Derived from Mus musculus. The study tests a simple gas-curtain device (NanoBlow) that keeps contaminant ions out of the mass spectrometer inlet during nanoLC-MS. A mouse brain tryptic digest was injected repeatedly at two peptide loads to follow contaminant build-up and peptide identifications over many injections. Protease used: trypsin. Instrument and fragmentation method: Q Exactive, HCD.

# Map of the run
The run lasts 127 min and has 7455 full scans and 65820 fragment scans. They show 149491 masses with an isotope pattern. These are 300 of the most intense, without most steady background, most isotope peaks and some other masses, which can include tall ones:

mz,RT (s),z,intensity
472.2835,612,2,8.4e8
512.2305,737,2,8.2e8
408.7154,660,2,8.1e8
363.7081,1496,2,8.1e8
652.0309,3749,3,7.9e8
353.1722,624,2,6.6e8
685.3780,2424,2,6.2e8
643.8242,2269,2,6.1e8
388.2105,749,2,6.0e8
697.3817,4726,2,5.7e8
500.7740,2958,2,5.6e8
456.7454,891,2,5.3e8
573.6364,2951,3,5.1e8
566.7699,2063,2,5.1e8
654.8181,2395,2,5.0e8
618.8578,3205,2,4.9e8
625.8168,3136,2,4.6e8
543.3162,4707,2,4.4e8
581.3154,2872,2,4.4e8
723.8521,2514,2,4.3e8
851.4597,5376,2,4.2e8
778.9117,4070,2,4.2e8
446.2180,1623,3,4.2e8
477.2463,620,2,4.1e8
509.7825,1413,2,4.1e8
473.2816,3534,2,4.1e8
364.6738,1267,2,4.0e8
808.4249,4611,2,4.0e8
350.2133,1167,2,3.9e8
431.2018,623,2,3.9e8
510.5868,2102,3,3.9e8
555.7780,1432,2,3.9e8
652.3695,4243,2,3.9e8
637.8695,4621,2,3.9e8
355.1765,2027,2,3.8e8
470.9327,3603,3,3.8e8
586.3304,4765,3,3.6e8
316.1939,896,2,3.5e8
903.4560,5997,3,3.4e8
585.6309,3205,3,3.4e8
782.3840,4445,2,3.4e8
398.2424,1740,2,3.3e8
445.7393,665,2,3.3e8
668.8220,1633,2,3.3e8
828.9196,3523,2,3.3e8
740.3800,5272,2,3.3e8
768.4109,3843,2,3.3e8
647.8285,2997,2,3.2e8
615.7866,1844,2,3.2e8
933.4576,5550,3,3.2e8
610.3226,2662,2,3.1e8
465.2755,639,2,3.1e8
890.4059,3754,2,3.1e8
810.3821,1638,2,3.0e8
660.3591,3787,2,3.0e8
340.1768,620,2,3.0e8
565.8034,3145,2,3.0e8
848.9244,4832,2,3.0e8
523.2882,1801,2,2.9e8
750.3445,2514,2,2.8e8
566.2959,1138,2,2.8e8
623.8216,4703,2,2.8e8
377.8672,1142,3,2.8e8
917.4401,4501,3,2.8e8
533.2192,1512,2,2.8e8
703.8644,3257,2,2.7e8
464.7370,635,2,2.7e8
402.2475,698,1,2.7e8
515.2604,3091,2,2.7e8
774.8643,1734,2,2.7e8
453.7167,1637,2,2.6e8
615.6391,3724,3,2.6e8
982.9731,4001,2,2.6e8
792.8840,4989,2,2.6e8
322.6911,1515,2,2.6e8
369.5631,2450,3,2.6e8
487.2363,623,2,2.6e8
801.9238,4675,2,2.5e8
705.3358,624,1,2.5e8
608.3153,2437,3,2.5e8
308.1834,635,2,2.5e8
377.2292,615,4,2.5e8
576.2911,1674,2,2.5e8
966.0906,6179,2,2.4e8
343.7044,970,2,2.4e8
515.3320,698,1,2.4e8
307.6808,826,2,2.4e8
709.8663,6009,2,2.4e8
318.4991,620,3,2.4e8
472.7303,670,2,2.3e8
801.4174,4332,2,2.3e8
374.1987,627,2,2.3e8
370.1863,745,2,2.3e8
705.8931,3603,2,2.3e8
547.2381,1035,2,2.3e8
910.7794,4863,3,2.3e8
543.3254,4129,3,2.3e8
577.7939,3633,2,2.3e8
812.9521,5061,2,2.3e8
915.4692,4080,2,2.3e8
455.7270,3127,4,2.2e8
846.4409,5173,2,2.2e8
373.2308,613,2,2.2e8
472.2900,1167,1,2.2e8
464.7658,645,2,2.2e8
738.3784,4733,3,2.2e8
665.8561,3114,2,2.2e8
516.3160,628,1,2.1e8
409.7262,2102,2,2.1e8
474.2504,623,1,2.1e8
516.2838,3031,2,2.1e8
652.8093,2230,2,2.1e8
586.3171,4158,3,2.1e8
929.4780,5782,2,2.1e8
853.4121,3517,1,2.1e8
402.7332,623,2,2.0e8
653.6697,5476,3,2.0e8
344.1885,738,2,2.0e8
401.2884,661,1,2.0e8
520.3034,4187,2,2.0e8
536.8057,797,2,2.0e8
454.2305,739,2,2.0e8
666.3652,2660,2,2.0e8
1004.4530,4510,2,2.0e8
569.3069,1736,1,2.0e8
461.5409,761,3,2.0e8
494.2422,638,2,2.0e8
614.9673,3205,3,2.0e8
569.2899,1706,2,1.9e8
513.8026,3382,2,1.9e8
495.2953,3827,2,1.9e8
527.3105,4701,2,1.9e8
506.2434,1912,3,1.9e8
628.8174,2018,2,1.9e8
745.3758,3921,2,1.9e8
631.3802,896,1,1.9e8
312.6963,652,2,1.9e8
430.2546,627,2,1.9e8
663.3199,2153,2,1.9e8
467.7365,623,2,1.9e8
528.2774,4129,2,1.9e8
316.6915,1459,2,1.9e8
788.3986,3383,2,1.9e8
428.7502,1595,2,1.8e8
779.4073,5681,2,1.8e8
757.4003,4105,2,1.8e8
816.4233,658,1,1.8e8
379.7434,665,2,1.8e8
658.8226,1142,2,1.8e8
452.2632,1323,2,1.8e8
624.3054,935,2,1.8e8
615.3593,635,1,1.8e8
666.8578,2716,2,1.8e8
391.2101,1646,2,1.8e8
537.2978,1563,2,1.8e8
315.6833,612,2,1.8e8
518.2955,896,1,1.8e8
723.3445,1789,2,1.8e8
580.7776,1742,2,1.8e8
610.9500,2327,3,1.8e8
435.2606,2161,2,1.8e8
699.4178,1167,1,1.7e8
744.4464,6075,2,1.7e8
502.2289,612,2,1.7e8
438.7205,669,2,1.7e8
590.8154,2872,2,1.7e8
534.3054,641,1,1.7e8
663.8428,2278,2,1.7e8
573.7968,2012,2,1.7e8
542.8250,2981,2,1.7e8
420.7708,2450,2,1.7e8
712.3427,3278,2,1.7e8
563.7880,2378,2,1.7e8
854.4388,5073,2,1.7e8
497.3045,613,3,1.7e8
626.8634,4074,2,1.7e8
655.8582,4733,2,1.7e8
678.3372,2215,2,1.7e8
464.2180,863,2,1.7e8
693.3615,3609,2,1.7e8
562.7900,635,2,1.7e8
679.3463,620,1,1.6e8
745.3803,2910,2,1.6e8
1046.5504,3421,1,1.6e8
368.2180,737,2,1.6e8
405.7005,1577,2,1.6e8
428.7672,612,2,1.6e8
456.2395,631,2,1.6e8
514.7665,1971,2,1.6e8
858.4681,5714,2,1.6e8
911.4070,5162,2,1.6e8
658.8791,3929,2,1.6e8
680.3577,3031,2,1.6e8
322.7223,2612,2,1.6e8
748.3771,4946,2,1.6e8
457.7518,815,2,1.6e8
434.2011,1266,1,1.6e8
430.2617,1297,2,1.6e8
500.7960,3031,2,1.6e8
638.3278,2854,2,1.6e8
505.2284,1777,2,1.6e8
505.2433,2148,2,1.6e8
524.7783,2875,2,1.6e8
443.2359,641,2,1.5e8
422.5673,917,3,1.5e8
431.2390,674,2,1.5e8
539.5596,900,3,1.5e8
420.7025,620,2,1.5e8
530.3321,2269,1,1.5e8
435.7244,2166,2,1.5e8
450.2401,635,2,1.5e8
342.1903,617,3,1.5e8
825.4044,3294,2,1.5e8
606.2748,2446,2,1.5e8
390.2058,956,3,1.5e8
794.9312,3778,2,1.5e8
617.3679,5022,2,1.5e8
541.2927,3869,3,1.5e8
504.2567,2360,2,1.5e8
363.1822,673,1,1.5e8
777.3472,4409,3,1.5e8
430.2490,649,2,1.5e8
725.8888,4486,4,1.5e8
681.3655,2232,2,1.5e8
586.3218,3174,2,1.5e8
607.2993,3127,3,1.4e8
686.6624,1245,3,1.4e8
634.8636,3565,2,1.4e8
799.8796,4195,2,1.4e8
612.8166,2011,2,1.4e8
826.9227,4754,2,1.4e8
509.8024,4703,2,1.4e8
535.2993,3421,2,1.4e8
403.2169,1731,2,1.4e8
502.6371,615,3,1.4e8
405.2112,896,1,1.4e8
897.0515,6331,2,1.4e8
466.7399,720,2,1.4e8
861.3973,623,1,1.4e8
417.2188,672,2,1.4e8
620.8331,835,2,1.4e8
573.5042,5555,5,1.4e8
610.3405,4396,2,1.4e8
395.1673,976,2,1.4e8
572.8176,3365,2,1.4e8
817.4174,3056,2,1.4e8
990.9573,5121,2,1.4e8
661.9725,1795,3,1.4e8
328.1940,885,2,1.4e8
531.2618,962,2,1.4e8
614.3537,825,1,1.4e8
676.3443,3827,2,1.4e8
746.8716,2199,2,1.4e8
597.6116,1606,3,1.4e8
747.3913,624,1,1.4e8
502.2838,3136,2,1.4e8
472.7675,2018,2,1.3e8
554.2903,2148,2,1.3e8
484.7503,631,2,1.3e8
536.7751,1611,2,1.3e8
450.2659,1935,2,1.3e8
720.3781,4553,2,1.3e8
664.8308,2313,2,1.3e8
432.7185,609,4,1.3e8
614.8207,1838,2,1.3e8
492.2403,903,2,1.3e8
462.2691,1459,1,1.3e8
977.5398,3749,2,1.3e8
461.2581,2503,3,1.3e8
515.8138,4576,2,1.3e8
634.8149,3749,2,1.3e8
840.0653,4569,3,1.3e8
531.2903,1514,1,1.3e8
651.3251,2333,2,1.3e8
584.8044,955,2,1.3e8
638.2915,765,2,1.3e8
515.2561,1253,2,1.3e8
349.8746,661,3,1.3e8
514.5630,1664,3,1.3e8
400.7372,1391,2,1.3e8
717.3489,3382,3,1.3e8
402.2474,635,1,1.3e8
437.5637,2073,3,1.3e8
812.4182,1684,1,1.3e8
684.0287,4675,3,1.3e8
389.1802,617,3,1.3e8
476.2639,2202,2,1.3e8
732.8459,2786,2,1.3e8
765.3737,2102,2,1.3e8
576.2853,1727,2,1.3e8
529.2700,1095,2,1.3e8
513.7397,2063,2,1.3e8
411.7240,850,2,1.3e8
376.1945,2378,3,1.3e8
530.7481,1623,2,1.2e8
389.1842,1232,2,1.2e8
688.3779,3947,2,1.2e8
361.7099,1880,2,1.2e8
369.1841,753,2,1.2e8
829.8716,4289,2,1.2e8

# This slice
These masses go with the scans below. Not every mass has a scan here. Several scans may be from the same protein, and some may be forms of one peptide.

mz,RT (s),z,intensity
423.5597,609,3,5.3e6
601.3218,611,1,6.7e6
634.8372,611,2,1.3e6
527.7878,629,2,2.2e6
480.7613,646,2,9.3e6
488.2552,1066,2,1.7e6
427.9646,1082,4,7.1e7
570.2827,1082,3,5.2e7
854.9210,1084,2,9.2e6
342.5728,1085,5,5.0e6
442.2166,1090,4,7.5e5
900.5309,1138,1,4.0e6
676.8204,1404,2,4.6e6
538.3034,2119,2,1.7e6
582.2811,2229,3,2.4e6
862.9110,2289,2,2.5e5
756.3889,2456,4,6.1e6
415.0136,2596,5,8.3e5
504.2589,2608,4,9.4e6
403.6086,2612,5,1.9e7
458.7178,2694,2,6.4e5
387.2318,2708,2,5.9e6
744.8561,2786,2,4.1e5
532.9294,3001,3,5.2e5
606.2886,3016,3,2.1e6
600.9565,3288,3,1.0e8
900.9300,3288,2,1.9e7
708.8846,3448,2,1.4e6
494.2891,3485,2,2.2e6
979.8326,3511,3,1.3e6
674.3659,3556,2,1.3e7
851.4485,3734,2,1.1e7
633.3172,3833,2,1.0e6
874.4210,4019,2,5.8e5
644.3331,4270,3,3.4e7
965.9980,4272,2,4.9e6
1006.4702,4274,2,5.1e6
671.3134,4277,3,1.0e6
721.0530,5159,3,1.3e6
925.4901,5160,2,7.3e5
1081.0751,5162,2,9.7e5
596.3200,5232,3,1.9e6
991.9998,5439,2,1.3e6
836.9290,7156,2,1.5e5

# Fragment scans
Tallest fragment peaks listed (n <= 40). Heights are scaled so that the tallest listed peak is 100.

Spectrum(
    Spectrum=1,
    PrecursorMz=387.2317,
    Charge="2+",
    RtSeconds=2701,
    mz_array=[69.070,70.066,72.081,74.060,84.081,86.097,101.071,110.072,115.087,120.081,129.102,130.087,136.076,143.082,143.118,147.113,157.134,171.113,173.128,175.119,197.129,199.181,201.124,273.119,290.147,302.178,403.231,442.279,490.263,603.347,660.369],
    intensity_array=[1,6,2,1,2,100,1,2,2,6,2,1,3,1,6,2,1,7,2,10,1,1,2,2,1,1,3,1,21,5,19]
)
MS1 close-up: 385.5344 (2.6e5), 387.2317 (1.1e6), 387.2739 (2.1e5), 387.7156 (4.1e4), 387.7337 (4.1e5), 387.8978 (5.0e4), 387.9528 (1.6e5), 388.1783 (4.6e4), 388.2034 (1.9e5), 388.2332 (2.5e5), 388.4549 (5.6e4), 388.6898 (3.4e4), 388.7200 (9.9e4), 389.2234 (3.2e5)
Best candidate: LGISLDR - 99%
What each peak is: imm L/I (86.097) | a2+ (143.118) | b2+ (171.113) | internal-IS-CO (173.128) | y1+ (175.119) | internal-IS (201.124) | y2-NH3+ (273.119) | y2+ (290.147) | y5++ (302.178) | y3+ (403.231) | y4+ (490.263) | y5+ (603.347) | y6+ (660.369)

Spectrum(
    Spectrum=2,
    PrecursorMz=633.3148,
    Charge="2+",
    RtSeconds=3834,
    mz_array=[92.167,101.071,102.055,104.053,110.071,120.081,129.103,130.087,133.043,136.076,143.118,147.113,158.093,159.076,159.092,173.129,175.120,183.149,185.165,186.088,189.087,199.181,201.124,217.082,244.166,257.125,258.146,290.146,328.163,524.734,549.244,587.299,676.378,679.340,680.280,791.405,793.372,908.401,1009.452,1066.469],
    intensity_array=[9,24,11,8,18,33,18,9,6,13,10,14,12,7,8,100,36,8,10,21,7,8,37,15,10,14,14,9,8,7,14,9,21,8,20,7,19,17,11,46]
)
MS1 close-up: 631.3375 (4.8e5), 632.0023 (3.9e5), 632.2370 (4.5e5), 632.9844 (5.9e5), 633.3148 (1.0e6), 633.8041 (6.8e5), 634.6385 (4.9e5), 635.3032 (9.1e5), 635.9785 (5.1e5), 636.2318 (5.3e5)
Best candidate: [Carbamidomethyl]-AGAAFDPVSFAR - 70%
What each peak is: a1+ (101.071) | imm F (120.081) | a2+ (158.093) | y1+ (175.120) | b2+ (186.088) | b3+ (257.125) | b4+ (328.163) | y6+ (676.378) | y7+ (791.405)

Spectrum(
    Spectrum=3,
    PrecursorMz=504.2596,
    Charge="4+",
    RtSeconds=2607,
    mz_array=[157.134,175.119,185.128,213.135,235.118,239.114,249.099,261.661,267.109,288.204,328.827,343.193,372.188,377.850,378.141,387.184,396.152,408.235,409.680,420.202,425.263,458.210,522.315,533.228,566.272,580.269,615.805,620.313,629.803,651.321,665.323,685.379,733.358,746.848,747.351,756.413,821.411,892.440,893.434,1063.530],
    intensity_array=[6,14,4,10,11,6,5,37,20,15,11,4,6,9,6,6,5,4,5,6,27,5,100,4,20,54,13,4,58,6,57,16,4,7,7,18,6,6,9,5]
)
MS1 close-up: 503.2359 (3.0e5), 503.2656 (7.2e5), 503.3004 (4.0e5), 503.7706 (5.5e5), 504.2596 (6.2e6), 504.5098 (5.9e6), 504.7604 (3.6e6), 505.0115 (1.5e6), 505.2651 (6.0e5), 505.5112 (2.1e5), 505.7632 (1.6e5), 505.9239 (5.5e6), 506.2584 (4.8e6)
Best candidate: HEEHERPPFVAYPHLR - 99%
What each peak is: y1+ (175.119) | y3++ (213.135) | internal-PH (235.118) | a2+ (239.114) | b2-H2O+ (249.099) | y4++ (261.661) | b2+ (267.109) | y2+ (288.204) | y5++ (343.193) | b3-H2O+ (378.141) | b9+++ (387.184) | b3+ (396.152) | y3-NH3+ (408.235) | b6++ (409.680) | b10+++ (420.202) | y3+ (425.263) | b7++ (458.210) | y4+ (522.315) | b9++ (580.269) | b10++ (629.803) | b11++ (665.323) | y5+ (685.379) | b12++ (746.848) | b12++ 13C (747.351) | y6+ (756.413)

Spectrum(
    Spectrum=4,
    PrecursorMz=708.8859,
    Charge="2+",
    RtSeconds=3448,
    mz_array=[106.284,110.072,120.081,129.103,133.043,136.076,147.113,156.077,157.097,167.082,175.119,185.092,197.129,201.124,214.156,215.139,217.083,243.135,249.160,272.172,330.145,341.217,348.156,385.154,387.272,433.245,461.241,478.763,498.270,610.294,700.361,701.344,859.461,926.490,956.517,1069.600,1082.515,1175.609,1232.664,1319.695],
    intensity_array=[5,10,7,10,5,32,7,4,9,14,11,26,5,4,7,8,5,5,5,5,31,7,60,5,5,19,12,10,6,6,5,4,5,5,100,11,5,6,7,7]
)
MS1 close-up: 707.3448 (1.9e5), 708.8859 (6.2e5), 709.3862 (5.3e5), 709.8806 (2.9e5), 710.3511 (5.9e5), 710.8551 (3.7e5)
Best candidate: PSYLPTQQDVLR - 99%
What each peak is: imm Y (136.076) | a2+ (157.097) | b2-H2O+ (167.082) | y1+ (175.119) | b2+ (185.092) | b3-H2O+ (330.145) | b3+ (348.156) | y3+ (387.272) | a4+ (433.245) | b4+ (461.241) | y8++ (478.763) | p-NH3++ (700.361) | y7+ (859.461) | y8+ (956.517) | y9+ (1069.600) | y10+ (1232.664) | y11+ (1319.695)

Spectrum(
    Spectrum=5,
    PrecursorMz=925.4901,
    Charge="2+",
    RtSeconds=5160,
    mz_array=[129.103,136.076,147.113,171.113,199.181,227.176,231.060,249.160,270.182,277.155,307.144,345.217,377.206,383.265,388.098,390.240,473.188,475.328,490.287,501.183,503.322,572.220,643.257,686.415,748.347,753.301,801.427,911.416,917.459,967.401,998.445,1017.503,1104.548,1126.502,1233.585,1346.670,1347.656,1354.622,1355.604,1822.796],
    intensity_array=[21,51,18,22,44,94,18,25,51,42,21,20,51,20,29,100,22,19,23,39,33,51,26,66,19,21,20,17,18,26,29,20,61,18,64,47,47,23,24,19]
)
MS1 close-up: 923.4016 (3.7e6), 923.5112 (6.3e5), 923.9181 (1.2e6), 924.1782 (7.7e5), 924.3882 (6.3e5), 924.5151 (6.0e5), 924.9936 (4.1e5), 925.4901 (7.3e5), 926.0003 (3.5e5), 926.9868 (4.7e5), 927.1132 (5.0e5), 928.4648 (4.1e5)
Best candidate: GLVLLDLQSYDSDVQGK - 99%
What each peak is: y1-H2O+ (129.103) | imm Y (136.076) | y1+ (147.113) | b2+ (171.113) | b3+ (270.182) | b4+ (383.265) | y7+ (748.347) | y8+ (911.416) | y9+ (998.445) | y10+ (1126.502) | y12+ (1354.622)

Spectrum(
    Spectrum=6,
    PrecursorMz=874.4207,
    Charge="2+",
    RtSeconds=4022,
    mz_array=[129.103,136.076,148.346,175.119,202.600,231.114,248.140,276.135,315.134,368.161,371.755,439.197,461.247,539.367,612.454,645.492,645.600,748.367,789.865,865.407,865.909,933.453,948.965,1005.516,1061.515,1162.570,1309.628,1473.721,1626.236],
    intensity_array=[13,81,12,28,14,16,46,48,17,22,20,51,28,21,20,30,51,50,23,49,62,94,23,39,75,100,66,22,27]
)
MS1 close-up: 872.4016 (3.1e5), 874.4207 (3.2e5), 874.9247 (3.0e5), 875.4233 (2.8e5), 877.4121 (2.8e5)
Best candidate: QFYFTQGGNLMSQAR - 99%
What each peak is: imm Y (136.076) | y1+ (175.119) | a2+ (248.140) | b2+ (276.135) | b3+ (439.197) | y4+ (461.247) | p-H2O++ (865.407) | p-NH3++ (865.909) | y9+ (933.453) | y10+ (1061.515) | y11+ (1162.570) | y12+ (1309.628)

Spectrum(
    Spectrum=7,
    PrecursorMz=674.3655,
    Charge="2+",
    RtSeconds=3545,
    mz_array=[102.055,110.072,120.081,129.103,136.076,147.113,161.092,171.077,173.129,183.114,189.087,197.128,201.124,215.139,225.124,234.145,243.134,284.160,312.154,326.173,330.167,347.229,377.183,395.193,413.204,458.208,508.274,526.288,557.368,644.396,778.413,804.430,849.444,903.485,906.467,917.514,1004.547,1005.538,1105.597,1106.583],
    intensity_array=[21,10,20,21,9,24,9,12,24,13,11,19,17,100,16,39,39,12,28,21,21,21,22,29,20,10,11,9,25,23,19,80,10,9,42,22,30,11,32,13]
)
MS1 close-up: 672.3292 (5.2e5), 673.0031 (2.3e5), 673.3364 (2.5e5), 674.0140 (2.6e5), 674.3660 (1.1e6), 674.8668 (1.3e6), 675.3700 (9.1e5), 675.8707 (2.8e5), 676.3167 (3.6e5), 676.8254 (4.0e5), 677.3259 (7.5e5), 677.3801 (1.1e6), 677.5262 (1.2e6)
Best candidate: ELTSIC[Carbamidomethyl]SPIISK - 99%
What each peak is: a1+ (102.055) | y1-H2O+ (129.103) | y1+ (147.113) | internal-TS-CO (161.092) | internal-TS-H2O (171.077) | internal-SI-CO (173.129) | internal-SI-H2O (183.114) | internal-TS (189.087) | internal-SI (201.124) | a2+ (215.139) | b2-H2O+ (225.124) | y2+ (234.145) | b2+ (243.134) | b3-H2O+ (326.173) | y3+ (347.229) | b4-H2O+ (413.204) | internal-IC[Carbamidomethyl]SP (458.208) | b5-H2O+ (526.288) | y5+ (557.368) | y6+ (644.396) | y7+ (804.430) | y8+ (917.514) | y9+ (1004.547) | y10+ (1105.597)

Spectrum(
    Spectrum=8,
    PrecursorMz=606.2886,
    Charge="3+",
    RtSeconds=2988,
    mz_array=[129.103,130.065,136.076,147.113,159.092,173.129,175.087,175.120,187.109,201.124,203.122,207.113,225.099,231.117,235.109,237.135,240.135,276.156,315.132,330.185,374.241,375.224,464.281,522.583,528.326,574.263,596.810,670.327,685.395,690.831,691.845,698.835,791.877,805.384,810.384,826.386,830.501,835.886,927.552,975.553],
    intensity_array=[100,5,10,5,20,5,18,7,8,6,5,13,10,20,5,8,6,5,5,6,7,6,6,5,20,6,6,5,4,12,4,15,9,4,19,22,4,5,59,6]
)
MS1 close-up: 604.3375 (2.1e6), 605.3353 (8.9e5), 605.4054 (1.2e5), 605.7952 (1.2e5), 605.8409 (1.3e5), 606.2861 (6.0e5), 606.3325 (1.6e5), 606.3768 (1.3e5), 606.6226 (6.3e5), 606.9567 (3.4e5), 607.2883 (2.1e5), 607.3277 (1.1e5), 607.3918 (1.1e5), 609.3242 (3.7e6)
Best candidate: FSWGAEGQKP[Oxidation]GFGYGGR - 35%
What each peak is: imm Y (136.076) | imm W (159.092) | y1+ (175.120) | a2+ (207.113) | b2+ (235.109) | internal-EGQ (315.132) | y13++ (670.327) | y14++ (698.835) | y15++ (791.877) | y8+ (826.386)

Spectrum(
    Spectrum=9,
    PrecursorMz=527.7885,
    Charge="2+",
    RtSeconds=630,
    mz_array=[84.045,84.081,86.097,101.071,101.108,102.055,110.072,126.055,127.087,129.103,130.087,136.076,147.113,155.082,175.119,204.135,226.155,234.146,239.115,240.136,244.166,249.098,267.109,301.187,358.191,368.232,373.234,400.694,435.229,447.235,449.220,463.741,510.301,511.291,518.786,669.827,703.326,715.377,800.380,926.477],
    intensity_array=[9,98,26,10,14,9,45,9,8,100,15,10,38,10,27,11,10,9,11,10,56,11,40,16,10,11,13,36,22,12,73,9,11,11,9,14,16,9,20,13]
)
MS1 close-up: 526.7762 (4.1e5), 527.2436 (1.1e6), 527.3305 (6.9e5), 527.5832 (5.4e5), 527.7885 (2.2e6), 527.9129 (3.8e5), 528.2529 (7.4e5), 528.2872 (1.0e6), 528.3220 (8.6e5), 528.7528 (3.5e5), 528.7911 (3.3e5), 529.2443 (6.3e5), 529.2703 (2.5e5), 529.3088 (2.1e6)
Best candidate: KGPGPGGGVGGSK - 90%
What each peak is: imm K-NH3 (84.081) | a1+ (101.108) | y1-H2O+ (129.103) | y1-NH3+ (130.087) | y1+ (147.113) | y2+ (234.146) | y9++ (358.191) | y11++ (435.229) | y12++ (463.741) | p-H2O++ (518.786) | y9+ (715.377) | y12+ (926.477)

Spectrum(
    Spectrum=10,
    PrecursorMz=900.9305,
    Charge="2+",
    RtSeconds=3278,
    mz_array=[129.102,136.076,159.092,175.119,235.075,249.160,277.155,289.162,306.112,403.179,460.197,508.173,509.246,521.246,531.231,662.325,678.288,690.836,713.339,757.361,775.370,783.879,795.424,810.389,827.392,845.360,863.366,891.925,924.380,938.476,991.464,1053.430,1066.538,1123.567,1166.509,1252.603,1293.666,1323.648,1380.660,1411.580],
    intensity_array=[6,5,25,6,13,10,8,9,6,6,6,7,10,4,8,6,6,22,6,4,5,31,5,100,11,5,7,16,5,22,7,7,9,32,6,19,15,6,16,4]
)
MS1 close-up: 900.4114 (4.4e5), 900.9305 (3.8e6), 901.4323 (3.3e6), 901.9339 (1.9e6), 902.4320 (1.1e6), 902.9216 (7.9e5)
Best candidate: FSWGAEGQKPGFGYGGR - 99%
What each peak is: imm Y (136.076) | imm W (159.092) | y1+ (175.119) | y3+ (289.162) | b3-H2O+ (403.179) | b4-H2O+ (460.197) | y5+ (509.246) | b5-H2O+ (531.231) | y13++ (662.325) | b6+ (678.288) | y14++ (690.836) | y7+ (713.339) | y15-NH3++ (775.370) | y15++ (783.879) | y8+ (810.389) | y16++ (827.392) | b8-H2O+ (845.360) | b8+ (863.366) | p-H2O++ (891.925) | y9+ (938.476) | b9+ (991.464) | y10+ (1066.538) | y11+ (1123.567) | y12+ (1252.603) | y13+ (1323.648) | y14+ (1380.660)
Looks chimeric with: M[Oxidation]SASDPNSSIFLTDTAK (2+, m/z 900.92): b2+ (235.075) | b3+ (306.112) | b5+ (508.173) | y7+ (795.424) | y12+ (1293.666)

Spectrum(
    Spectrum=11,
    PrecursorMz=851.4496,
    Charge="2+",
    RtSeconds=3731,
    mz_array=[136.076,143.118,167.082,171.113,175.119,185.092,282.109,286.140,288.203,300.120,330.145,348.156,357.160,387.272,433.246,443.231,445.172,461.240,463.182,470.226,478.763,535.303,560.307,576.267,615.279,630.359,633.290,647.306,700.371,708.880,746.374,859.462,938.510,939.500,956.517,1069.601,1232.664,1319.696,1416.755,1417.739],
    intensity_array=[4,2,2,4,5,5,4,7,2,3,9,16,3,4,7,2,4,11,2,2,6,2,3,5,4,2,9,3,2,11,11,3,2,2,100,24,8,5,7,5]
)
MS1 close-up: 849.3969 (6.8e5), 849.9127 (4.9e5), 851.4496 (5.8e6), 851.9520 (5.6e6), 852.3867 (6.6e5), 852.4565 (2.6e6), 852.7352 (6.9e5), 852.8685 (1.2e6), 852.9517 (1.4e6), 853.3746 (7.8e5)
Relative to scan 4, the neutral mass is about 285.13 Da heavier. Recurring here: scan 4's y1+, y3+, y7+, y8+, y8++, y9+, y10+ and y11+. Shifted by that mass: that scan's b2+ to 470.226 (b5+ here), b3+ to 633.290 (b6+ here), b4+ to 746.374 (b7+ here).
Best candidate: VADPSYLPTQQDVLR - 99%
What each peak is: imm Y (136.076) | a2+ (143.118) | internal-PS-H2O (167.082) | b2+ (171.113) | y1+ (175.119) | internal-PS (185.092) | internal-DPS-H2O (282.109) | b3+ (286.140) | y2+ (288.203) | internal-DPS (300.120) | internal-PSY-H2O (330.145) | internal-PSY (348.156) | y3+ (387.272) | internal-PSYL (461.240) | internal-DPSY (463.182) | b5+ (470.226) | y8++ (478.763) | y9++ (535.303) | b6-H2O+ (615.279) | y5+ (630.359) | b6+ (633.290) | y12-NH3++ (700.371) | y12++ (708.880) | b7+ (746.374) | y7+ (859.462) | y8-H2O+ (938.510) | y8+ (956.517) | y9+ (1069.601) | y10+ (1232.664) | y11+ (1319.696) | y12+ (1416.755)

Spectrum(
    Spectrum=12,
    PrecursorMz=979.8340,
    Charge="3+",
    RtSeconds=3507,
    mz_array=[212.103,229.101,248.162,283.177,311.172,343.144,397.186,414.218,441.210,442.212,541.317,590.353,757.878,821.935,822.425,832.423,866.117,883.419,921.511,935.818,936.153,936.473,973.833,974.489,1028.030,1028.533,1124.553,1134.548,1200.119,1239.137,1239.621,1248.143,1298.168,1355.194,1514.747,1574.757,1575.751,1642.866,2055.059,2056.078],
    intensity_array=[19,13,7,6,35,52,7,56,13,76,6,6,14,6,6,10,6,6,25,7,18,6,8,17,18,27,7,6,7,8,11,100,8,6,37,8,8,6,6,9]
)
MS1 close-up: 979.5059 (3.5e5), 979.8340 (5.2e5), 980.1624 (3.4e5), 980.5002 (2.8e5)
Best candidate: MPNVPNTQPAIMKPTEEHPAYTQITK selected as M+1 - 90%
What each peak is: internal-PN (212.103) | b2+ (229.101) | y2+ (248.162) | internal-PNV (311.172) | b3+ (343.144) | a4+ (414.218) | internal-PNTQ (441.210) | b4+ (442.212) | internal-PAIMK (541.317) | y5+ (590.353) | y13++ (757.878) | y14++ (821.935) | y8+ (921.511) | y25+++ (935.818) | y25+++ 13C (936.153) | p-NH3+++ (973.833) | y18++ (1028.030) | y18++ 13C (1028.533) | y22-H2O++ (1239.137) | y22-NH3++ (1239.621) | y22++ (1248.143) | y13+ (1514.747) | y14+ (1642.866) | y18+ (2055.059) | y18+ 13C (2056.078)

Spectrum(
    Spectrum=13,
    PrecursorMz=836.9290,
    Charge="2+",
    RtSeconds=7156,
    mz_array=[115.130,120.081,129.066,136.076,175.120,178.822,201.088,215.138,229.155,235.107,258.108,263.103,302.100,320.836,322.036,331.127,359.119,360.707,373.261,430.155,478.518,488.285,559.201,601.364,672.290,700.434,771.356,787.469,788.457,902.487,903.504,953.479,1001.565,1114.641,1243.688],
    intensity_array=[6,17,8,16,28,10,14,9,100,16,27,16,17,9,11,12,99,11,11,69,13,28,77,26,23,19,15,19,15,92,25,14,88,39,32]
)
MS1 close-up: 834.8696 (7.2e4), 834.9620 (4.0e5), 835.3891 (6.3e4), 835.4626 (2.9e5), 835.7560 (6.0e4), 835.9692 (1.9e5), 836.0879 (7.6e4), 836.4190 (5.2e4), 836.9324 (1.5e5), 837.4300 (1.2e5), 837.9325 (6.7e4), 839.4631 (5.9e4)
Best candidate: NENSNVLDWLMPLK - 90%
What each peak is: y4+ (488.285) | b5+ (559.201) | y5+ (601.364) | b7+ (771.356) | y6+ (787.469) | y7+ (902.487) | y9+ (1114.641)

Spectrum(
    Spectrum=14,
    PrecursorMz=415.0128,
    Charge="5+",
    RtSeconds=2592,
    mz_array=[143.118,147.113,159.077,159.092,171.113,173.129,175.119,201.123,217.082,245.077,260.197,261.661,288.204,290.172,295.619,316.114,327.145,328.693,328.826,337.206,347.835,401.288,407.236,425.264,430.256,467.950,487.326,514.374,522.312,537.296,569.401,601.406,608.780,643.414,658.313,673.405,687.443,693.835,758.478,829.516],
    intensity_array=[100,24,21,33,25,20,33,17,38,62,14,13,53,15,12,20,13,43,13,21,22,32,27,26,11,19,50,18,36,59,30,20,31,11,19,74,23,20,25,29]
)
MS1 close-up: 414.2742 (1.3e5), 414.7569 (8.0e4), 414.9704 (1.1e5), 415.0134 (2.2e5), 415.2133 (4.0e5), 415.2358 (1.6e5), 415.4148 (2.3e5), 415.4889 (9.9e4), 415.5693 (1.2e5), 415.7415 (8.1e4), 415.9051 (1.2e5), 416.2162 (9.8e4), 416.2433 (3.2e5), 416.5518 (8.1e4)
Best candidate: HEEH[Carbamidomethyl]ERPPFVAYPHLR - 25%; [Carbamidomethyl]-HEEHERPPFVAYPHLR - 25%; H[Carbamidomethyl]EEHERPPFVAYPHLR - 20%
What each peak is, assuming the first: y1+ (175.119) | y4++ (261.661) | y2+ (288.204) | b4++ (295.619) | y3+ (425.264) | y4+ (522.312) | b9++ (608.780) | b10++ (658.313) | b11++ (693.835)

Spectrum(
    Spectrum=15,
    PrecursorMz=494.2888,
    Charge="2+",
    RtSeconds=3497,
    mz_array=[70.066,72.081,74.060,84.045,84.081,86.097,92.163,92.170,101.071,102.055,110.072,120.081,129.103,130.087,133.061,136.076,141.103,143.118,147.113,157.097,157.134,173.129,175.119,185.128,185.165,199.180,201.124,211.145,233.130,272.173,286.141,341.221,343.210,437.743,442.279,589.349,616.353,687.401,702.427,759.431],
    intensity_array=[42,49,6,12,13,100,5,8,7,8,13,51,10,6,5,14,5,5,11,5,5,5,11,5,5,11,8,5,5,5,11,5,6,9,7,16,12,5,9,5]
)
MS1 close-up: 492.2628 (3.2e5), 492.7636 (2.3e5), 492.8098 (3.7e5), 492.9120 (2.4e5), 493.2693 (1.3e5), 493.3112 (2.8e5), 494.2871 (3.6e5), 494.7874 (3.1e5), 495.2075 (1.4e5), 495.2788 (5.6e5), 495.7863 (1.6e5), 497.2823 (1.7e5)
Best candidate: ADVLFVAPR - 99%
What each peak is: imm P (70.066) | imm V (72.081) | imm L/I (86.097) | imm F (120.081) | y1+ (175.119) | y2+ (272.173) | b3+ (286.141) | y3+ (343.210) | y4+ (442.279) | y5+ (589.349) | y6+ (702.427)

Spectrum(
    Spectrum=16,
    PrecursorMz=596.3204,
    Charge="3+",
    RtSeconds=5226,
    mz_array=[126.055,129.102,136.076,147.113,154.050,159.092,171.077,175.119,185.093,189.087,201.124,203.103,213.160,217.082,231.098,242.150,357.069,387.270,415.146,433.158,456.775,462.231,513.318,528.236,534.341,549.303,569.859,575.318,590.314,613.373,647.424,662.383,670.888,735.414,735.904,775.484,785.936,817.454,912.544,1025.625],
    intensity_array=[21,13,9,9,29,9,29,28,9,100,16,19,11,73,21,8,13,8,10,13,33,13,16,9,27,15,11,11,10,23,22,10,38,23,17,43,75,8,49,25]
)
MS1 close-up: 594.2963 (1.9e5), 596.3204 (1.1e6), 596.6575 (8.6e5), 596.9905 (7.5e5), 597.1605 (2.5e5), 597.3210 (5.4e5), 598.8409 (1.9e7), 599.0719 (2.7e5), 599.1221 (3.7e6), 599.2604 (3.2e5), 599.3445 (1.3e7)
Best candidate: SETEDSILHQLFIVR - 99%
What each peak is: y1+ (175.119) | a2+ (189.087) | internal-SI (201.124) | internal-ET-CO (203.103) | internal-IV (213.160) | b2+ (217.082) | internal-ET (231.098) | internal-QL (242.150) | y3+ (387.270) | internal-TEDS (433.158) | y7++ (456.775) | y8++ (513.318) | y4+ (534.341) | y9++ (569.859) | p-H2O+++ (590.314) | y10++ (613.373) | y5+ (647.424) | y11++ (670.888) | y12++ (735.414) | y6+ (775.484) | y13++ (785.936) | y7+ (912.544) | y8+ (1025.625)

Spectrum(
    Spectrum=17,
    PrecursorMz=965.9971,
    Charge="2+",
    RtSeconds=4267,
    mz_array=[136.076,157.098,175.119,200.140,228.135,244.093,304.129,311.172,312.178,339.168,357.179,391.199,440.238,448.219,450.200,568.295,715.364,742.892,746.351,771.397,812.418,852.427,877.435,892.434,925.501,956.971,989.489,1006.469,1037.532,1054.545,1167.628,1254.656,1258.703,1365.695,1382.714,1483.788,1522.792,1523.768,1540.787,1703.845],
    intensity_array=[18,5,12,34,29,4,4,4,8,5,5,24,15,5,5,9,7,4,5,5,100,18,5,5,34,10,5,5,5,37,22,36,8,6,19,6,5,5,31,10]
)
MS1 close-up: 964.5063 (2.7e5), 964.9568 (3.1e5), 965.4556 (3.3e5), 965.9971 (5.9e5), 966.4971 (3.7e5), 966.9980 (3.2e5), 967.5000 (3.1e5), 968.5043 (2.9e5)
Best candidate: NLYGTQSLELPFQGAHR - 99%
What each peak is: imm Y (136.076) | y1+ (175.119) | a2+ (200.140) | b2+ (228.135) | y2+ (312.178) | b3+ (391.199) | y4+ (440.238) | b4+ (448.219) | internal-YGTQ (450.200) | y5+ (568.295) | y6+ (715.364) | b7-H2O+ (746.351) | y7+ (812.418) | y15++ (852.427) | b8+ (877.435) | y8+ (925.501) | y9+ (1054.545) | y10+ (1167.628) | y11+ (1254.656) | y12-NH3+ (1365.695) | y12+ (1382.714) | y14-H2O+ (1522.792) | y14-NH3+ (1523.768) | y14+ (1540.787) | y15+ (1703.845)

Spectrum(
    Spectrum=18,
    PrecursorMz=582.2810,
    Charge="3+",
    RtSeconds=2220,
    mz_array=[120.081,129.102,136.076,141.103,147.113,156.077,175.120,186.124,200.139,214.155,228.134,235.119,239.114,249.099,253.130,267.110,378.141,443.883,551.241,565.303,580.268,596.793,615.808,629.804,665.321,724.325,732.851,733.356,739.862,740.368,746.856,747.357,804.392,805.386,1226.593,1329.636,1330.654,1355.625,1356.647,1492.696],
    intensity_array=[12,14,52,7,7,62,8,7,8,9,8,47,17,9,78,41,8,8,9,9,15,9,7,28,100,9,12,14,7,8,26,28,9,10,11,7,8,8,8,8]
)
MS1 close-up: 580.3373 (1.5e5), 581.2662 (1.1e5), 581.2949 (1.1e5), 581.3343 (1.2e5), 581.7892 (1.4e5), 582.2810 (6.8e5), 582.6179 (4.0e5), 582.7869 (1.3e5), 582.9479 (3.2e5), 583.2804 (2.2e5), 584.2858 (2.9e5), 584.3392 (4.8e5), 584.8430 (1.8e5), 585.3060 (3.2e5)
Compared with scan 3, this peptide measures about 269.19 Da lighter. Shared peaks include scan 3's b2+, b9++, b10++, b11++ and b12++. Shifted by that mass: that scan's y3+ to 156.077 (y1+ here), y4+ to 253.130 (y2+ here).
Best candidate: HEEHERPPFVAYPH - 99%
What each peak is: imm F (120.081) | imm Y (136.076) | y1+ (156.077) | y2-H2O+ (235.119) | a2+ (239.114) | b2-H2O+ (249.099) | y2+ (253.130) | b2+ (267.110) | b3-H2O+ (378.141) | b9++ (580.268) | b10++ (629.804) | b11++ (665.321) | y12++ (739.862) | y12++ 13C (740.368) | b12++ (746.856) | b12++ 13C (747.357) | y13++ (804.392) | b11+ (1329.636) | b12+ (1492.696)

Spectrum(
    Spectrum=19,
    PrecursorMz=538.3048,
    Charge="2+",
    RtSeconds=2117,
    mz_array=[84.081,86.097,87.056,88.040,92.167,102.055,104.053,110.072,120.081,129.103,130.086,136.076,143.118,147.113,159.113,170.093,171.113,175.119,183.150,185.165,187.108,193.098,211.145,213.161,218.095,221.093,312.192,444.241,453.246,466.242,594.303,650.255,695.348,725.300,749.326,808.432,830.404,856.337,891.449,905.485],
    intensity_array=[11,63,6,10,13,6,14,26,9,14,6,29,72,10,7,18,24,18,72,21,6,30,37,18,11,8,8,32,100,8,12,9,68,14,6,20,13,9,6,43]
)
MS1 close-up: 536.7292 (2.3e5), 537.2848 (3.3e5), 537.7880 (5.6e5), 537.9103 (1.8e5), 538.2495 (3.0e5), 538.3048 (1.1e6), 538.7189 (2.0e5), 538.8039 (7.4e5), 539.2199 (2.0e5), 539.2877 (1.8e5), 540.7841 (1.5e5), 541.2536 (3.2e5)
Best candidate: AVPLTQYQR - 99%
What each peak is: imm L/I (86.097) | imm Y (136.076) | a2+ (143.118) | b2+ (171.113) | y1+ (175.119) | internal-PL-CO (183.150) | internal-PL (211.145) | internal-PLT (312.192) | y7-H2O++ (444.241) | y7++ (453.246) | y3+ (466.242) | y4+ (594.303) | y5+ (695.348) | y6+ (808.432) | y7+ (905.485)

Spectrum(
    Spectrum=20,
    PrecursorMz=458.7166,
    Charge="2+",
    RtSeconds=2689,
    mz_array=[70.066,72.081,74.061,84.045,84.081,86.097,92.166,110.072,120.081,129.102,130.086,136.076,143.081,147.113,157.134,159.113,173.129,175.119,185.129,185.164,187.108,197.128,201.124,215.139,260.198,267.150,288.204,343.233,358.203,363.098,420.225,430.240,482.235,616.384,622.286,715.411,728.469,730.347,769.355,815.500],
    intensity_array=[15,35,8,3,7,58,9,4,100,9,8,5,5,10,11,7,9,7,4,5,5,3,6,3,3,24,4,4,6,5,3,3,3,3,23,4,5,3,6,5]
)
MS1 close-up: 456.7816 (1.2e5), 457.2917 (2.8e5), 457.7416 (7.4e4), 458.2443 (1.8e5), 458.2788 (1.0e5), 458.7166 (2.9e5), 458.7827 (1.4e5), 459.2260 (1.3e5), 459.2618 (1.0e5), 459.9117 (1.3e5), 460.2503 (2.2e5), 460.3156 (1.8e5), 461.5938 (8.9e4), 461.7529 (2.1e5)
Best candidate: FFSDC[Carbamidomethyl]LK - 99%
What each peak is: imm K-NH3 (84.081) | imm L/I (86.097) | imm F (120.081) | y1-H2O+ (129.102) | y1-NH3+ (130.086) | y1+ (147.113) | y2+ (260.198) | a2+ (267.150) | internal-SDC[Carbamidomethyl] (363.098) | y3+ (420.225) | y5+ (622.286) | y6+ (769.355)

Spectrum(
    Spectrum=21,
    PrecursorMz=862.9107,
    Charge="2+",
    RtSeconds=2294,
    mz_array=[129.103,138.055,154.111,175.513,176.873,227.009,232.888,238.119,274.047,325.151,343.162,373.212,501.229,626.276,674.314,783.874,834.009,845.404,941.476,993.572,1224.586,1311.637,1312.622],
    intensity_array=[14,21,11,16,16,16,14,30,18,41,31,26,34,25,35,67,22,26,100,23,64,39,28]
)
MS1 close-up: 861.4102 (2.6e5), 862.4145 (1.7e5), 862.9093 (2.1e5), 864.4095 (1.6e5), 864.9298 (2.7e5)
Best candidate: ASPSASPADPGLPEGSER - 90%
What each peak is: b3-H2O+ (238.119) | b4-H2O+ (325.151) | b4+ (343.162) | b6+ (501.229) | y6+ (674.314) | y16++ (783.874) | y9+ (941.476) | y12+ (1224.586) | y13+ (1311.637)

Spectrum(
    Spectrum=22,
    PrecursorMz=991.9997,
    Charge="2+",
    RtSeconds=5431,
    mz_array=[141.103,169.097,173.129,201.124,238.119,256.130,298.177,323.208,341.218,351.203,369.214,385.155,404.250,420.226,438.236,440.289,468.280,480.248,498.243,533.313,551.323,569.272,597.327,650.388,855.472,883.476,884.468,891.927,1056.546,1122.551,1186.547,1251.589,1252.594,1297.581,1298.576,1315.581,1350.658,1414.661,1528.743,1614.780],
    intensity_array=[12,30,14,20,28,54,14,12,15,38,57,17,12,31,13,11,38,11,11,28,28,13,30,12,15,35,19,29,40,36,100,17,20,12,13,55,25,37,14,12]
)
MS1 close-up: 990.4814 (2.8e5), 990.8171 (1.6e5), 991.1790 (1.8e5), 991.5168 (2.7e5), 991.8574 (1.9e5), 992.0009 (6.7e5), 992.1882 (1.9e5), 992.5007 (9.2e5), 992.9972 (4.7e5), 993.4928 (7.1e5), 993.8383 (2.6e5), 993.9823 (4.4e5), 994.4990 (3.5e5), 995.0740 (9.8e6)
Best candidate: SLPASLVEPDFVM[Oxidation]TDFAK - 90%
What each peak is: internal-PA-CO (141.103) | internal-PA (169.097) | a2+ (173.129) | b2+ (201.124) | internal-PAS-H2O (238.119) | internal-PAS (256.130) | b3+ (298.177) | a4+ (341.218) | b4-H2O+ (351.203) | b4+ (369.214) | b5-H2O+ (438.236) | internal-PASLV (468.280) | y4+ (480.248) | b6-H2O+ (551.323) | internal-PASLVE (597.327) | b7-H2O+ (650.388) | y16++ (891.927) | y10-CH4SO+ (1122.551) | y10+ (1186.547) | y11-CH4SO+ (1251.589) | y11-CH4SO+ 13C (1252.594) | y11-H2O+ (1297.581) | y11-NH3+ (1298.576) | y11+ (1315.581) | y12-CH4SO+ (1350.658) | y12+ (1414.661) | y14+ (1614.780)

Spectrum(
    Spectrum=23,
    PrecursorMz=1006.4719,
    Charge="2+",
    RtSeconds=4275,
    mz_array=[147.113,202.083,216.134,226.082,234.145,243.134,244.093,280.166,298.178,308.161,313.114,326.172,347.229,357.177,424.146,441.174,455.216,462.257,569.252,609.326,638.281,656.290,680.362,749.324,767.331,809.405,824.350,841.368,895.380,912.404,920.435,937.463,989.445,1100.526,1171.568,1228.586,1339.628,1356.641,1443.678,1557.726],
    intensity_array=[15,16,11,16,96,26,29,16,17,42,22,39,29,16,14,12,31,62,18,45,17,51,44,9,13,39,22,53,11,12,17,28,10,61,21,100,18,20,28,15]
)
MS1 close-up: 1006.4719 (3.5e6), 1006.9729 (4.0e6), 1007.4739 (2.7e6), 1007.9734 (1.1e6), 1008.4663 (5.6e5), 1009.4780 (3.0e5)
Best candidate: [Gln->pyro-Glu]-QTIENSQGAYQEAFDISK - 99%
What each peak is: y1+ (147.113) | internal-NS (202.083) | y2-H2O+ (216.134) | internal-EN-H2O (226.082) | y2+ (234.145) | internal-IE (243.134) | internal-EN (244.093) | a3+ (298.178) | b3-H2O+ (308.161) | b3+ (326.172) | y3+ (347.229) | internal-IEN (357.177) | b4+ (455.216) | y4+ (462.257) | b5+ (569.252) | y5+ (609.326) | b6-H2O+ (638.281) | b6+ (656.290) | y6+ (680.362) | y7+ (809.405) | b8-NH3+ (824.350) | b8+ (841.368) | b9-NH3+ (895.380) | b9+ (912.404) | y8-NH3+ (920.435) | y8+ (937.463) | y9+ (1100.526) | y10+ (1171.568) | y11+ (1228.586) | y12-NH3+ (1339.628) | y12+ (1356.641) | y13+ (1443.678) | y14+ (1557.726)

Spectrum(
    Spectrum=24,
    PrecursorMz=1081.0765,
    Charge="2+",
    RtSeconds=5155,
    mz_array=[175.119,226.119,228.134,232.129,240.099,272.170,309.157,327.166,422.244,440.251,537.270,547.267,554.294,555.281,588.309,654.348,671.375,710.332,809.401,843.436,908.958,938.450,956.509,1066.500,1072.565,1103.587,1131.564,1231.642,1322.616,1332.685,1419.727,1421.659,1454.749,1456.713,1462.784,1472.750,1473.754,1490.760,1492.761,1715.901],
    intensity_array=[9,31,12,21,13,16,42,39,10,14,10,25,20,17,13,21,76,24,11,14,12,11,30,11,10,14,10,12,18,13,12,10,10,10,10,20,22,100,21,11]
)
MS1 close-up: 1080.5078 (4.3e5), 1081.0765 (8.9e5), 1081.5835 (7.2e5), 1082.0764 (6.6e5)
Best candidate: KFTPNPSAIFQTSAPQTLNV - 99%
What each peak is: internal-PQ (226.119) | internal-LN (228.134) | y2+ (232.129) | internal-PNP (309.157) | internal-PQT (327.166) | internal-PQTL (440.251) | internal-PQTLN (554.294) | b5+ (588.309) | y6-NH3+ (654.348) | y6+ (671.375) | b8+ (843.436) | b17++ (908.958) | b9+ (956.509) | p-NH3++ (1072.565) | b10+ (1103.587) | b11+ (1231.642) | b12+ (1332.685) | b13+ (1419.727) | b14-H2O+ (1472.750) | b14-NH3+ (1473.754) | b14+ (1490.760) | b16+ (1715.901)

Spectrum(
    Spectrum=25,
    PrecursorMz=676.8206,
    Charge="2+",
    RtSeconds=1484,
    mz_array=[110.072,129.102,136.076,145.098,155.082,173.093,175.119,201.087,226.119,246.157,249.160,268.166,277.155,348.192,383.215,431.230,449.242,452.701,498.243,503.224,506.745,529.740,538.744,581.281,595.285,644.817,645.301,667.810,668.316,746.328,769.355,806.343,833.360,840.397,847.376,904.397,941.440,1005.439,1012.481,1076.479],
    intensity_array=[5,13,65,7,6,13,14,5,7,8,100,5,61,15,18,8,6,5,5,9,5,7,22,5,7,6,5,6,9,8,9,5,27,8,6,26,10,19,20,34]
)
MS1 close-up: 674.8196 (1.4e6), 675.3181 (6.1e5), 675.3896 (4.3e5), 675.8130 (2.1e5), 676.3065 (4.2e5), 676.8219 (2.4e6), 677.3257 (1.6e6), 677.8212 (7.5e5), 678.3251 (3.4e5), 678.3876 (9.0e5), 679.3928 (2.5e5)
Best candidate: YLATASTM[Oxidation]DHAR - 99%
What each peak is: imm H (110.072) | imm Y (136.076) | internal-AT-CO (145.098) | internal-AT-H2O (155.082) | internal-AT (173.093) | y1+ (175.119) | y2+ (246.157) | a2+ (249.160) | b2+ (277.155) | b3+ (348.192) | y3+ (383.215) | b4-H2O+ (431.230) | b4+ (449.242) | y8++ (452.701) | y4+ (498.243) | y9++ (503.224) | y10-CH4SO++ (506.745) | y10-H2O++ (529.740) | y10++ (538.744) | y5-CH4SO+ (581.281) | y11++ (595.285) | p-CH4SO++ (644.817) | p-H2O++ (667.810) | p-H2O++ 13C (668.316) | y6+ (746.328) | y7-CH4SO+ (769.355) | y7+ (833.360) | y8-CH4SO+ (840.397) | y8+ (904.397) | y9-CH4SO+ (941.440) | y9+ (1005.439) | y10-CH4SO+ (1012.481) | y10+ (1076.479)

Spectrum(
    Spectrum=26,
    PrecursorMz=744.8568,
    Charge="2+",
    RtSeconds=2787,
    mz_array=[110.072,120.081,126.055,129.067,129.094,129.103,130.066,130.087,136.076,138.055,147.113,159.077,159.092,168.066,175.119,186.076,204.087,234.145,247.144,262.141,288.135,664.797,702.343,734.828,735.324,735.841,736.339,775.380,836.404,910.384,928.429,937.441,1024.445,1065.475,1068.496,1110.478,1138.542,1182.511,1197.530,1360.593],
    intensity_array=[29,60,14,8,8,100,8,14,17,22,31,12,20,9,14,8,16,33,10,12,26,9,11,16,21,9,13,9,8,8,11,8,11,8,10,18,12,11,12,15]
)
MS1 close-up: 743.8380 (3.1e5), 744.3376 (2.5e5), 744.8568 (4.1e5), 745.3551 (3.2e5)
Best candidate: KYEMTSDTWLSK - 99%
What each peak is: y1-H2O+ (129.103) | y1-NH3+ (130.087) | imm Y (136.076) | y1+ (147.113) | imm W (159.092) | y2+ (234.145) | p-H2O++ (735.841) | p-NH3++ (736.339) | y7+ (836.404) | y8+ (937.441) | y9+ (1068.496) | y10+ (1197.530) | y11+ (1360.593)

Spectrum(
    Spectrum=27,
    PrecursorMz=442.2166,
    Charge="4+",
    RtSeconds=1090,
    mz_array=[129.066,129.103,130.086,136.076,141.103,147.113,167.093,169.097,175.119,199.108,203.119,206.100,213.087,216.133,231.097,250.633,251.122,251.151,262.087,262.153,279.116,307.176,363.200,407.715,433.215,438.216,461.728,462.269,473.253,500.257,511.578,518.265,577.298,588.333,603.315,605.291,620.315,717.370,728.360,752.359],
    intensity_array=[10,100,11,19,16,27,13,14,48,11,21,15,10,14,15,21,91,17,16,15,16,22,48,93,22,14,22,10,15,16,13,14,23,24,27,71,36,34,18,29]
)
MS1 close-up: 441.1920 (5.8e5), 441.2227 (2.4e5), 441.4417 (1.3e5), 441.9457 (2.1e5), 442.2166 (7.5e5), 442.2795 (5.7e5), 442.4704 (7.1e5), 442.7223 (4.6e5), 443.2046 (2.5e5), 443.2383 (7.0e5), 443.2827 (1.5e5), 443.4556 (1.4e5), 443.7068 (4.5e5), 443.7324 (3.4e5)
Best candidate: SKEEQELH[Carbamidomethyl]DIHSTR - 70%
What each peak is: y1+ (175.119) | b2-NH3+ (199.108) | b2+ (216.133) | y4++ (250.633) | y5++ (307.176) | y3+ (363.200) | y7++ (461.728) | y4+ (500.257) | y8++ (518.265) | y6+ (728.360)

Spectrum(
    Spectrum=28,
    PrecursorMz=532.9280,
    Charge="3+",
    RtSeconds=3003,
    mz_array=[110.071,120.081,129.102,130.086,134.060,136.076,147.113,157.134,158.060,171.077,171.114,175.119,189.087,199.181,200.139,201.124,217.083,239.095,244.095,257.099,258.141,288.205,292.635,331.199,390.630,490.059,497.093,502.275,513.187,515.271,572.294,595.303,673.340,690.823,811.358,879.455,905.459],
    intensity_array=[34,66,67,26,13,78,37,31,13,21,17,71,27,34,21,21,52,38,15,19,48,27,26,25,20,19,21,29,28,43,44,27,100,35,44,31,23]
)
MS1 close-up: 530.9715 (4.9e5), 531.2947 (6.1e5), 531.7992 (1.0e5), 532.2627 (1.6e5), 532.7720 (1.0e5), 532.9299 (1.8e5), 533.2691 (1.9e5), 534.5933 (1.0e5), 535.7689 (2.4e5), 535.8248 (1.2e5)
Best candidate: GHGTC[Carbamidomethyl]VQALTGPWGR - 90%
What each peak is: imm H (110.071) | y1+ (175.119) | b5++ (257.099) | y4++ (258.141) | b5+ (513.187) | y4+ (515.271) | y5+ (572.294) | y6+ (673.340) | b8+ (811.358)

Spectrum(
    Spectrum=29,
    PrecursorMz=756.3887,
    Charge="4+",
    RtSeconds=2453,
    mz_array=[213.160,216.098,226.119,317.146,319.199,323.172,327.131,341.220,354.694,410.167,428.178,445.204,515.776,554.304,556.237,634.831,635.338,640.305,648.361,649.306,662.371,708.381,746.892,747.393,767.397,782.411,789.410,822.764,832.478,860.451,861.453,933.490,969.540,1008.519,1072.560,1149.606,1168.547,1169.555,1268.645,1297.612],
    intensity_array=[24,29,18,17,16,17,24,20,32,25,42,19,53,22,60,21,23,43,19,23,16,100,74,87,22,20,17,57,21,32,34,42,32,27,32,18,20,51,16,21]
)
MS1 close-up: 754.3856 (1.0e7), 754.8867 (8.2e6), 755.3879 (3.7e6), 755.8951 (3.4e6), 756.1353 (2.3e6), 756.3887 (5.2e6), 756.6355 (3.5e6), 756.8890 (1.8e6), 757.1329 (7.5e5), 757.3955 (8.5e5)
Best candidate: no peptide assigned

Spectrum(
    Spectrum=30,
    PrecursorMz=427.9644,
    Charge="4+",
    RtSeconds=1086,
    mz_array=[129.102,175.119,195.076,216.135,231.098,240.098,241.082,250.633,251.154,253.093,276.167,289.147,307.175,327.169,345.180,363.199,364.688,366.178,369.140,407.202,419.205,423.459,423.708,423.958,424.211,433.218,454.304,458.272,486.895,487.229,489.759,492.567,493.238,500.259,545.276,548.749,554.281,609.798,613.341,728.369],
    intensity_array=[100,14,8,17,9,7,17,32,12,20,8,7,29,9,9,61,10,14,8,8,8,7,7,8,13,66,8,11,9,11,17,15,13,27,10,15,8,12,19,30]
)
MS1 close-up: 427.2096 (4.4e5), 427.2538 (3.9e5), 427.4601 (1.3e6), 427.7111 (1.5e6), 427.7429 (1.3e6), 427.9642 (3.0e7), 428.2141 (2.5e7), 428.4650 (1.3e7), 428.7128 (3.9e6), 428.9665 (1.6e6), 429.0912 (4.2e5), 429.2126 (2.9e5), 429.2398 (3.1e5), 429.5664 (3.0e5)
Best candidate: SKEEQELHDIHSTR - 99%
What each peak is: y1+ (175.119) | b2+ (216.135) | y4++ (250.633) | internal-HD (253.093) | y2+ (276.167) | y7+++ (289.147) | y5++ (307.175) | b3-H2O+ (327.169) | b3+ (345.180) | y3+ (363.199) | y6++ (364.688) | internal-LHD (366.178) | p-H2O++++ (423.459) | p-NH3++++ (423.708) | p-NH3++++ 13C (423.958) | y7-H2O++ (424.211) | y7++ (433.218) | y8++ (489.759) | y4+ (500.259) | y9-H2O++ (545.276) | b9++ (548.749) | y9++ (554.281) | y10-NH3++ (609.798) | y5+ (613.341) | y6+ (728.369)

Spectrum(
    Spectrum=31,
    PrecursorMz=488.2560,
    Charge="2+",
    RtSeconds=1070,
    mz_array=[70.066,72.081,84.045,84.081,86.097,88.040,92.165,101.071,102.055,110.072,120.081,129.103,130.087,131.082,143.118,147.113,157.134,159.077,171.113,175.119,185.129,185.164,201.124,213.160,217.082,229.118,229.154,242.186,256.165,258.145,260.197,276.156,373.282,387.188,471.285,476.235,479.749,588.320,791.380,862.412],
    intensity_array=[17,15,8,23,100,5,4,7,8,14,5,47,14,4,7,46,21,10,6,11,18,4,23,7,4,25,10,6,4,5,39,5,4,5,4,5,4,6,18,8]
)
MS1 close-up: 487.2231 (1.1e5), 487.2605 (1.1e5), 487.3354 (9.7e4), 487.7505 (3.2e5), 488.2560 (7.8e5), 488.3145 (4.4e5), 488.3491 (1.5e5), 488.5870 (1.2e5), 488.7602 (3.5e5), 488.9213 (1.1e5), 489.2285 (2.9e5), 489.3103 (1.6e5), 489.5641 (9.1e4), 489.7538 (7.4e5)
Best candidate: IASEVAEEK - 99%
What each peak is: imm V (72.081) | imm E-H2O (84.045) | imm K-NH3 (84.081) | imm L/I (86.097) | imm E (102.055) | y1-H2O+ (129.103) | y1-NH3+ (130.087) | internal-AS-CO (131.082) | internal-VA-CO (143.118) | y1+ (147.113) | a2+ (157.134) | internal-AS (159.077) | internal-VA (171.113) | b2+ (185.129) | internal-EV-CO (201.124) | internal-SE (217.082) | internal-EV (229.118) | y2-H2O+ (258.145) | y2+ (276.156) | y3-H2O+ (387.188) | y4+ (476.235) | y7+ (791.380) | y8+ (862.412)

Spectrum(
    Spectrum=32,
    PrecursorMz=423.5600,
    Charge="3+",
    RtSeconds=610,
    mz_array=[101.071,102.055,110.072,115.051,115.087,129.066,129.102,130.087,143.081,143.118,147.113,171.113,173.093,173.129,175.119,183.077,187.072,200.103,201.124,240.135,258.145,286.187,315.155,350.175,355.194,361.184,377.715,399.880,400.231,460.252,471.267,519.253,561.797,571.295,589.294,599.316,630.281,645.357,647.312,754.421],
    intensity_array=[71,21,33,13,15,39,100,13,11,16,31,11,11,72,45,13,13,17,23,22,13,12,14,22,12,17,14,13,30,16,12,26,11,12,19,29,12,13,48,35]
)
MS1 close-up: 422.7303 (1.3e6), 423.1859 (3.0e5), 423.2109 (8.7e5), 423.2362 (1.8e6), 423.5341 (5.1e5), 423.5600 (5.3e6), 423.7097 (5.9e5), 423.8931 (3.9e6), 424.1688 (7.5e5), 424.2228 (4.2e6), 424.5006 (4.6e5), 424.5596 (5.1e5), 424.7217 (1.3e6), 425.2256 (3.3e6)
Best candidate: AGEEKPEKPQR - 99%
What each peak is: a2+ (101.071) | imm E (102.055) | b2+ (129.066) | y1+ (175.119) | y6++ (377.715) | y10+++ (399.880) | y3+ (400.231) | y9-H2O++ (561.797) | y10++ (599.316) | y6+ (754.421)

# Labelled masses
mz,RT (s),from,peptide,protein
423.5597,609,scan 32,AGEEKPEKPQR,Pcnp
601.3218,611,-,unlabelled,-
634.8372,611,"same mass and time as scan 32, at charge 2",AGEEKPEKPQR,Pcnp
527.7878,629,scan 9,KGPGPGGGVGGSK,Agfg2
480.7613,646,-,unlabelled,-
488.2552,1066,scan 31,IASEVAEEK,Gpd1
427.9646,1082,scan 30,SKEEQELHDIHSTR,Gpm6a
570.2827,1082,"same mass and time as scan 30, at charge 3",SKEEQELHDIHSTR,Gpm6a
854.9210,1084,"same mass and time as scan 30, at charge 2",SKEEQELHDIHSTR,Gpm6a
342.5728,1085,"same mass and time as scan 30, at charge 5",SKEEQELHDIHSTR,Gpm6a
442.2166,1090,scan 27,SKEEQELH[Carbamidomethyl]DIHSTR (uncertain),"Gpm6a, if the peptide is right"
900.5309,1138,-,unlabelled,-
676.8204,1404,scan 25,YLATASTM[Oxidation]DHAR,Mbp (or a close relative)
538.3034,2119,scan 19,AVPLTQYQR,Map6d1
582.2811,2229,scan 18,HEEHERPPFVAYPH,Cox6a1
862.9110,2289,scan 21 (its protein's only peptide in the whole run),ASPSASPADPGLPEGSER,Rgs20 (rests on one peptide)
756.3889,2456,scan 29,unlabelled,-
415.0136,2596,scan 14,HEEH[Carbamidomethyl]ERPPFVAYPHLR (only a guess),"Cox6a1, if the peptide is right"
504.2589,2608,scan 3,HEEHERPPFVAYPHLR,Cox6a1
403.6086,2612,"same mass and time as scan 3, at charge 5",HEEHERPPFVAYPHLR,Cox6a1
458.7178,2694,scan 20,FFSDC[Carbamidomethyl]LK,Dpp10
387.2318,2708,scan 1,LGISLDR,Ndufs5
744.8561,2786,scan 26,KYEMTSDTWLSK,Dpp10
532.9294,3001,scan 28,GHGTC[Carbamidomethyl]VQALTGPWGR,Ankrd63
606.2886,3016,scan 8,FSWGAEGQKP[Oxidation]GFGYGGR (only a guess),"Mbp (or a close relative), if the peptide is right"
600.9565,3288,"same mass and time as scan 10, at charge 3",FSWGAEGQKPGFGYGGR,Mbp (or a close relative)
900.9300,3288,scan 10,FSWGAEGQKPGFGYGGR,Mbp (or a close relative)
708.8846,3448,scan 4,PSYLPTQQDVLR,Gnaq
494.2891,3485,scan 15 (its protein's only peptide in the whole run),ADVLFVAPR,Ncstn (rests on one peptide)
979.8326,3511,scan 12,MPNVPNTQPAIMKPTEEHPAYTQITK selected as M+1,Scamp1
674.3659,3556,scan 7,ELTSIC[Carbamidomethyl]SPIISK,Hspa4
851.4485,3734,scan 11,VADPSYLPTQQDVLR,Gnaq
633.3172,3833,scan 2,[Carbamidomethyl]-AGAAFDPVSFAR (uncertain),"Syngr3, if the peptide is right"
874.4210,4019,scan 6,QFYFTQGGNLMSQAR,Appl1
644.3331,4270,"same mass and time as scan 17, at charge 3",NLYGTQSLELPFQGAHR,Mag
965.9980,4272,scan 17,NLYGTQSLELPFQGAHR,Mag
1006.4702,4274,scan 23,[Gln->pyro-Glu]-QTIENSQGAYQEAFDISK,Ywhaq
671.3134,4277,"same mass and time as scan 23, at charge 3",[Gln->pyro-Glu]-QTIENSQGAYQEAFDISK,Ywhaq
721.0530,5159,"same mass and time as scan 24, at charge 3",KFTPNPSAIFQTSAPQTLNV,Map6d1
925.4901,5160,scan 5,GLVLLDLQSYDSDVQGK,Sms
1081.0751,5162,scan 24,KFTPNPSAIFQTSAPQTLNV,Map6d1
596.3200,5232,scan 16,SETEDSILHQLFIVR,Appl1
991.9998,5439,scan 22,SLPASLVEPDFVM[Oxidation]TDFAK,Uba1
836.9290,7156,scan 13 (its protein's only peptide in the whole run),NENSNVLDWLMPLK,Sacs (rests on one peptide)

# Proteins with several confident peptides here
- Scans 3 and 18: 2 peptides of Cytochrome c oxidase subunit 6A1, mitochondrial (Cox6a1, P43024). These scans cover residues 65-80 of its 111 residues. Scan 14 may belong here too.
- Scans 4 and 11: 2 peptides of Guanine nucleotide-binding protein G(q) subunit alpha (Gnaq, P21279). These scans cover residues 167-181 of its 359 residues.
- Scans 6 and 16: 2 peptides of DCC-interacting protein 13-alpha (Appl1, Q8K3H0). These scans cover residues 300-314 and 490-504 of its 707 residues.
- Scans 10 and 25: 2 peptides of Isoform 4 of Myelin basic protein (Mbp, P04370-4). These scans cover residues 13-24 and 138-154 of its 195 residues. Each could also come from a close relative. Scan 8 may belong here too.
- Scans 19 and 24: 2 peptides of MAP6 domain-containing protein 1 (Map6d1, Q14BB9). These scans cover residues 63-71 and 172-191 of its 191 residues.
- Scans 20 and 26: 2 peptides of Inactive dipeptidyl peptidase 10 (Dpp10, Q6NXK7). These scans cover residues 360-371 and 777-783 of its 797 residues.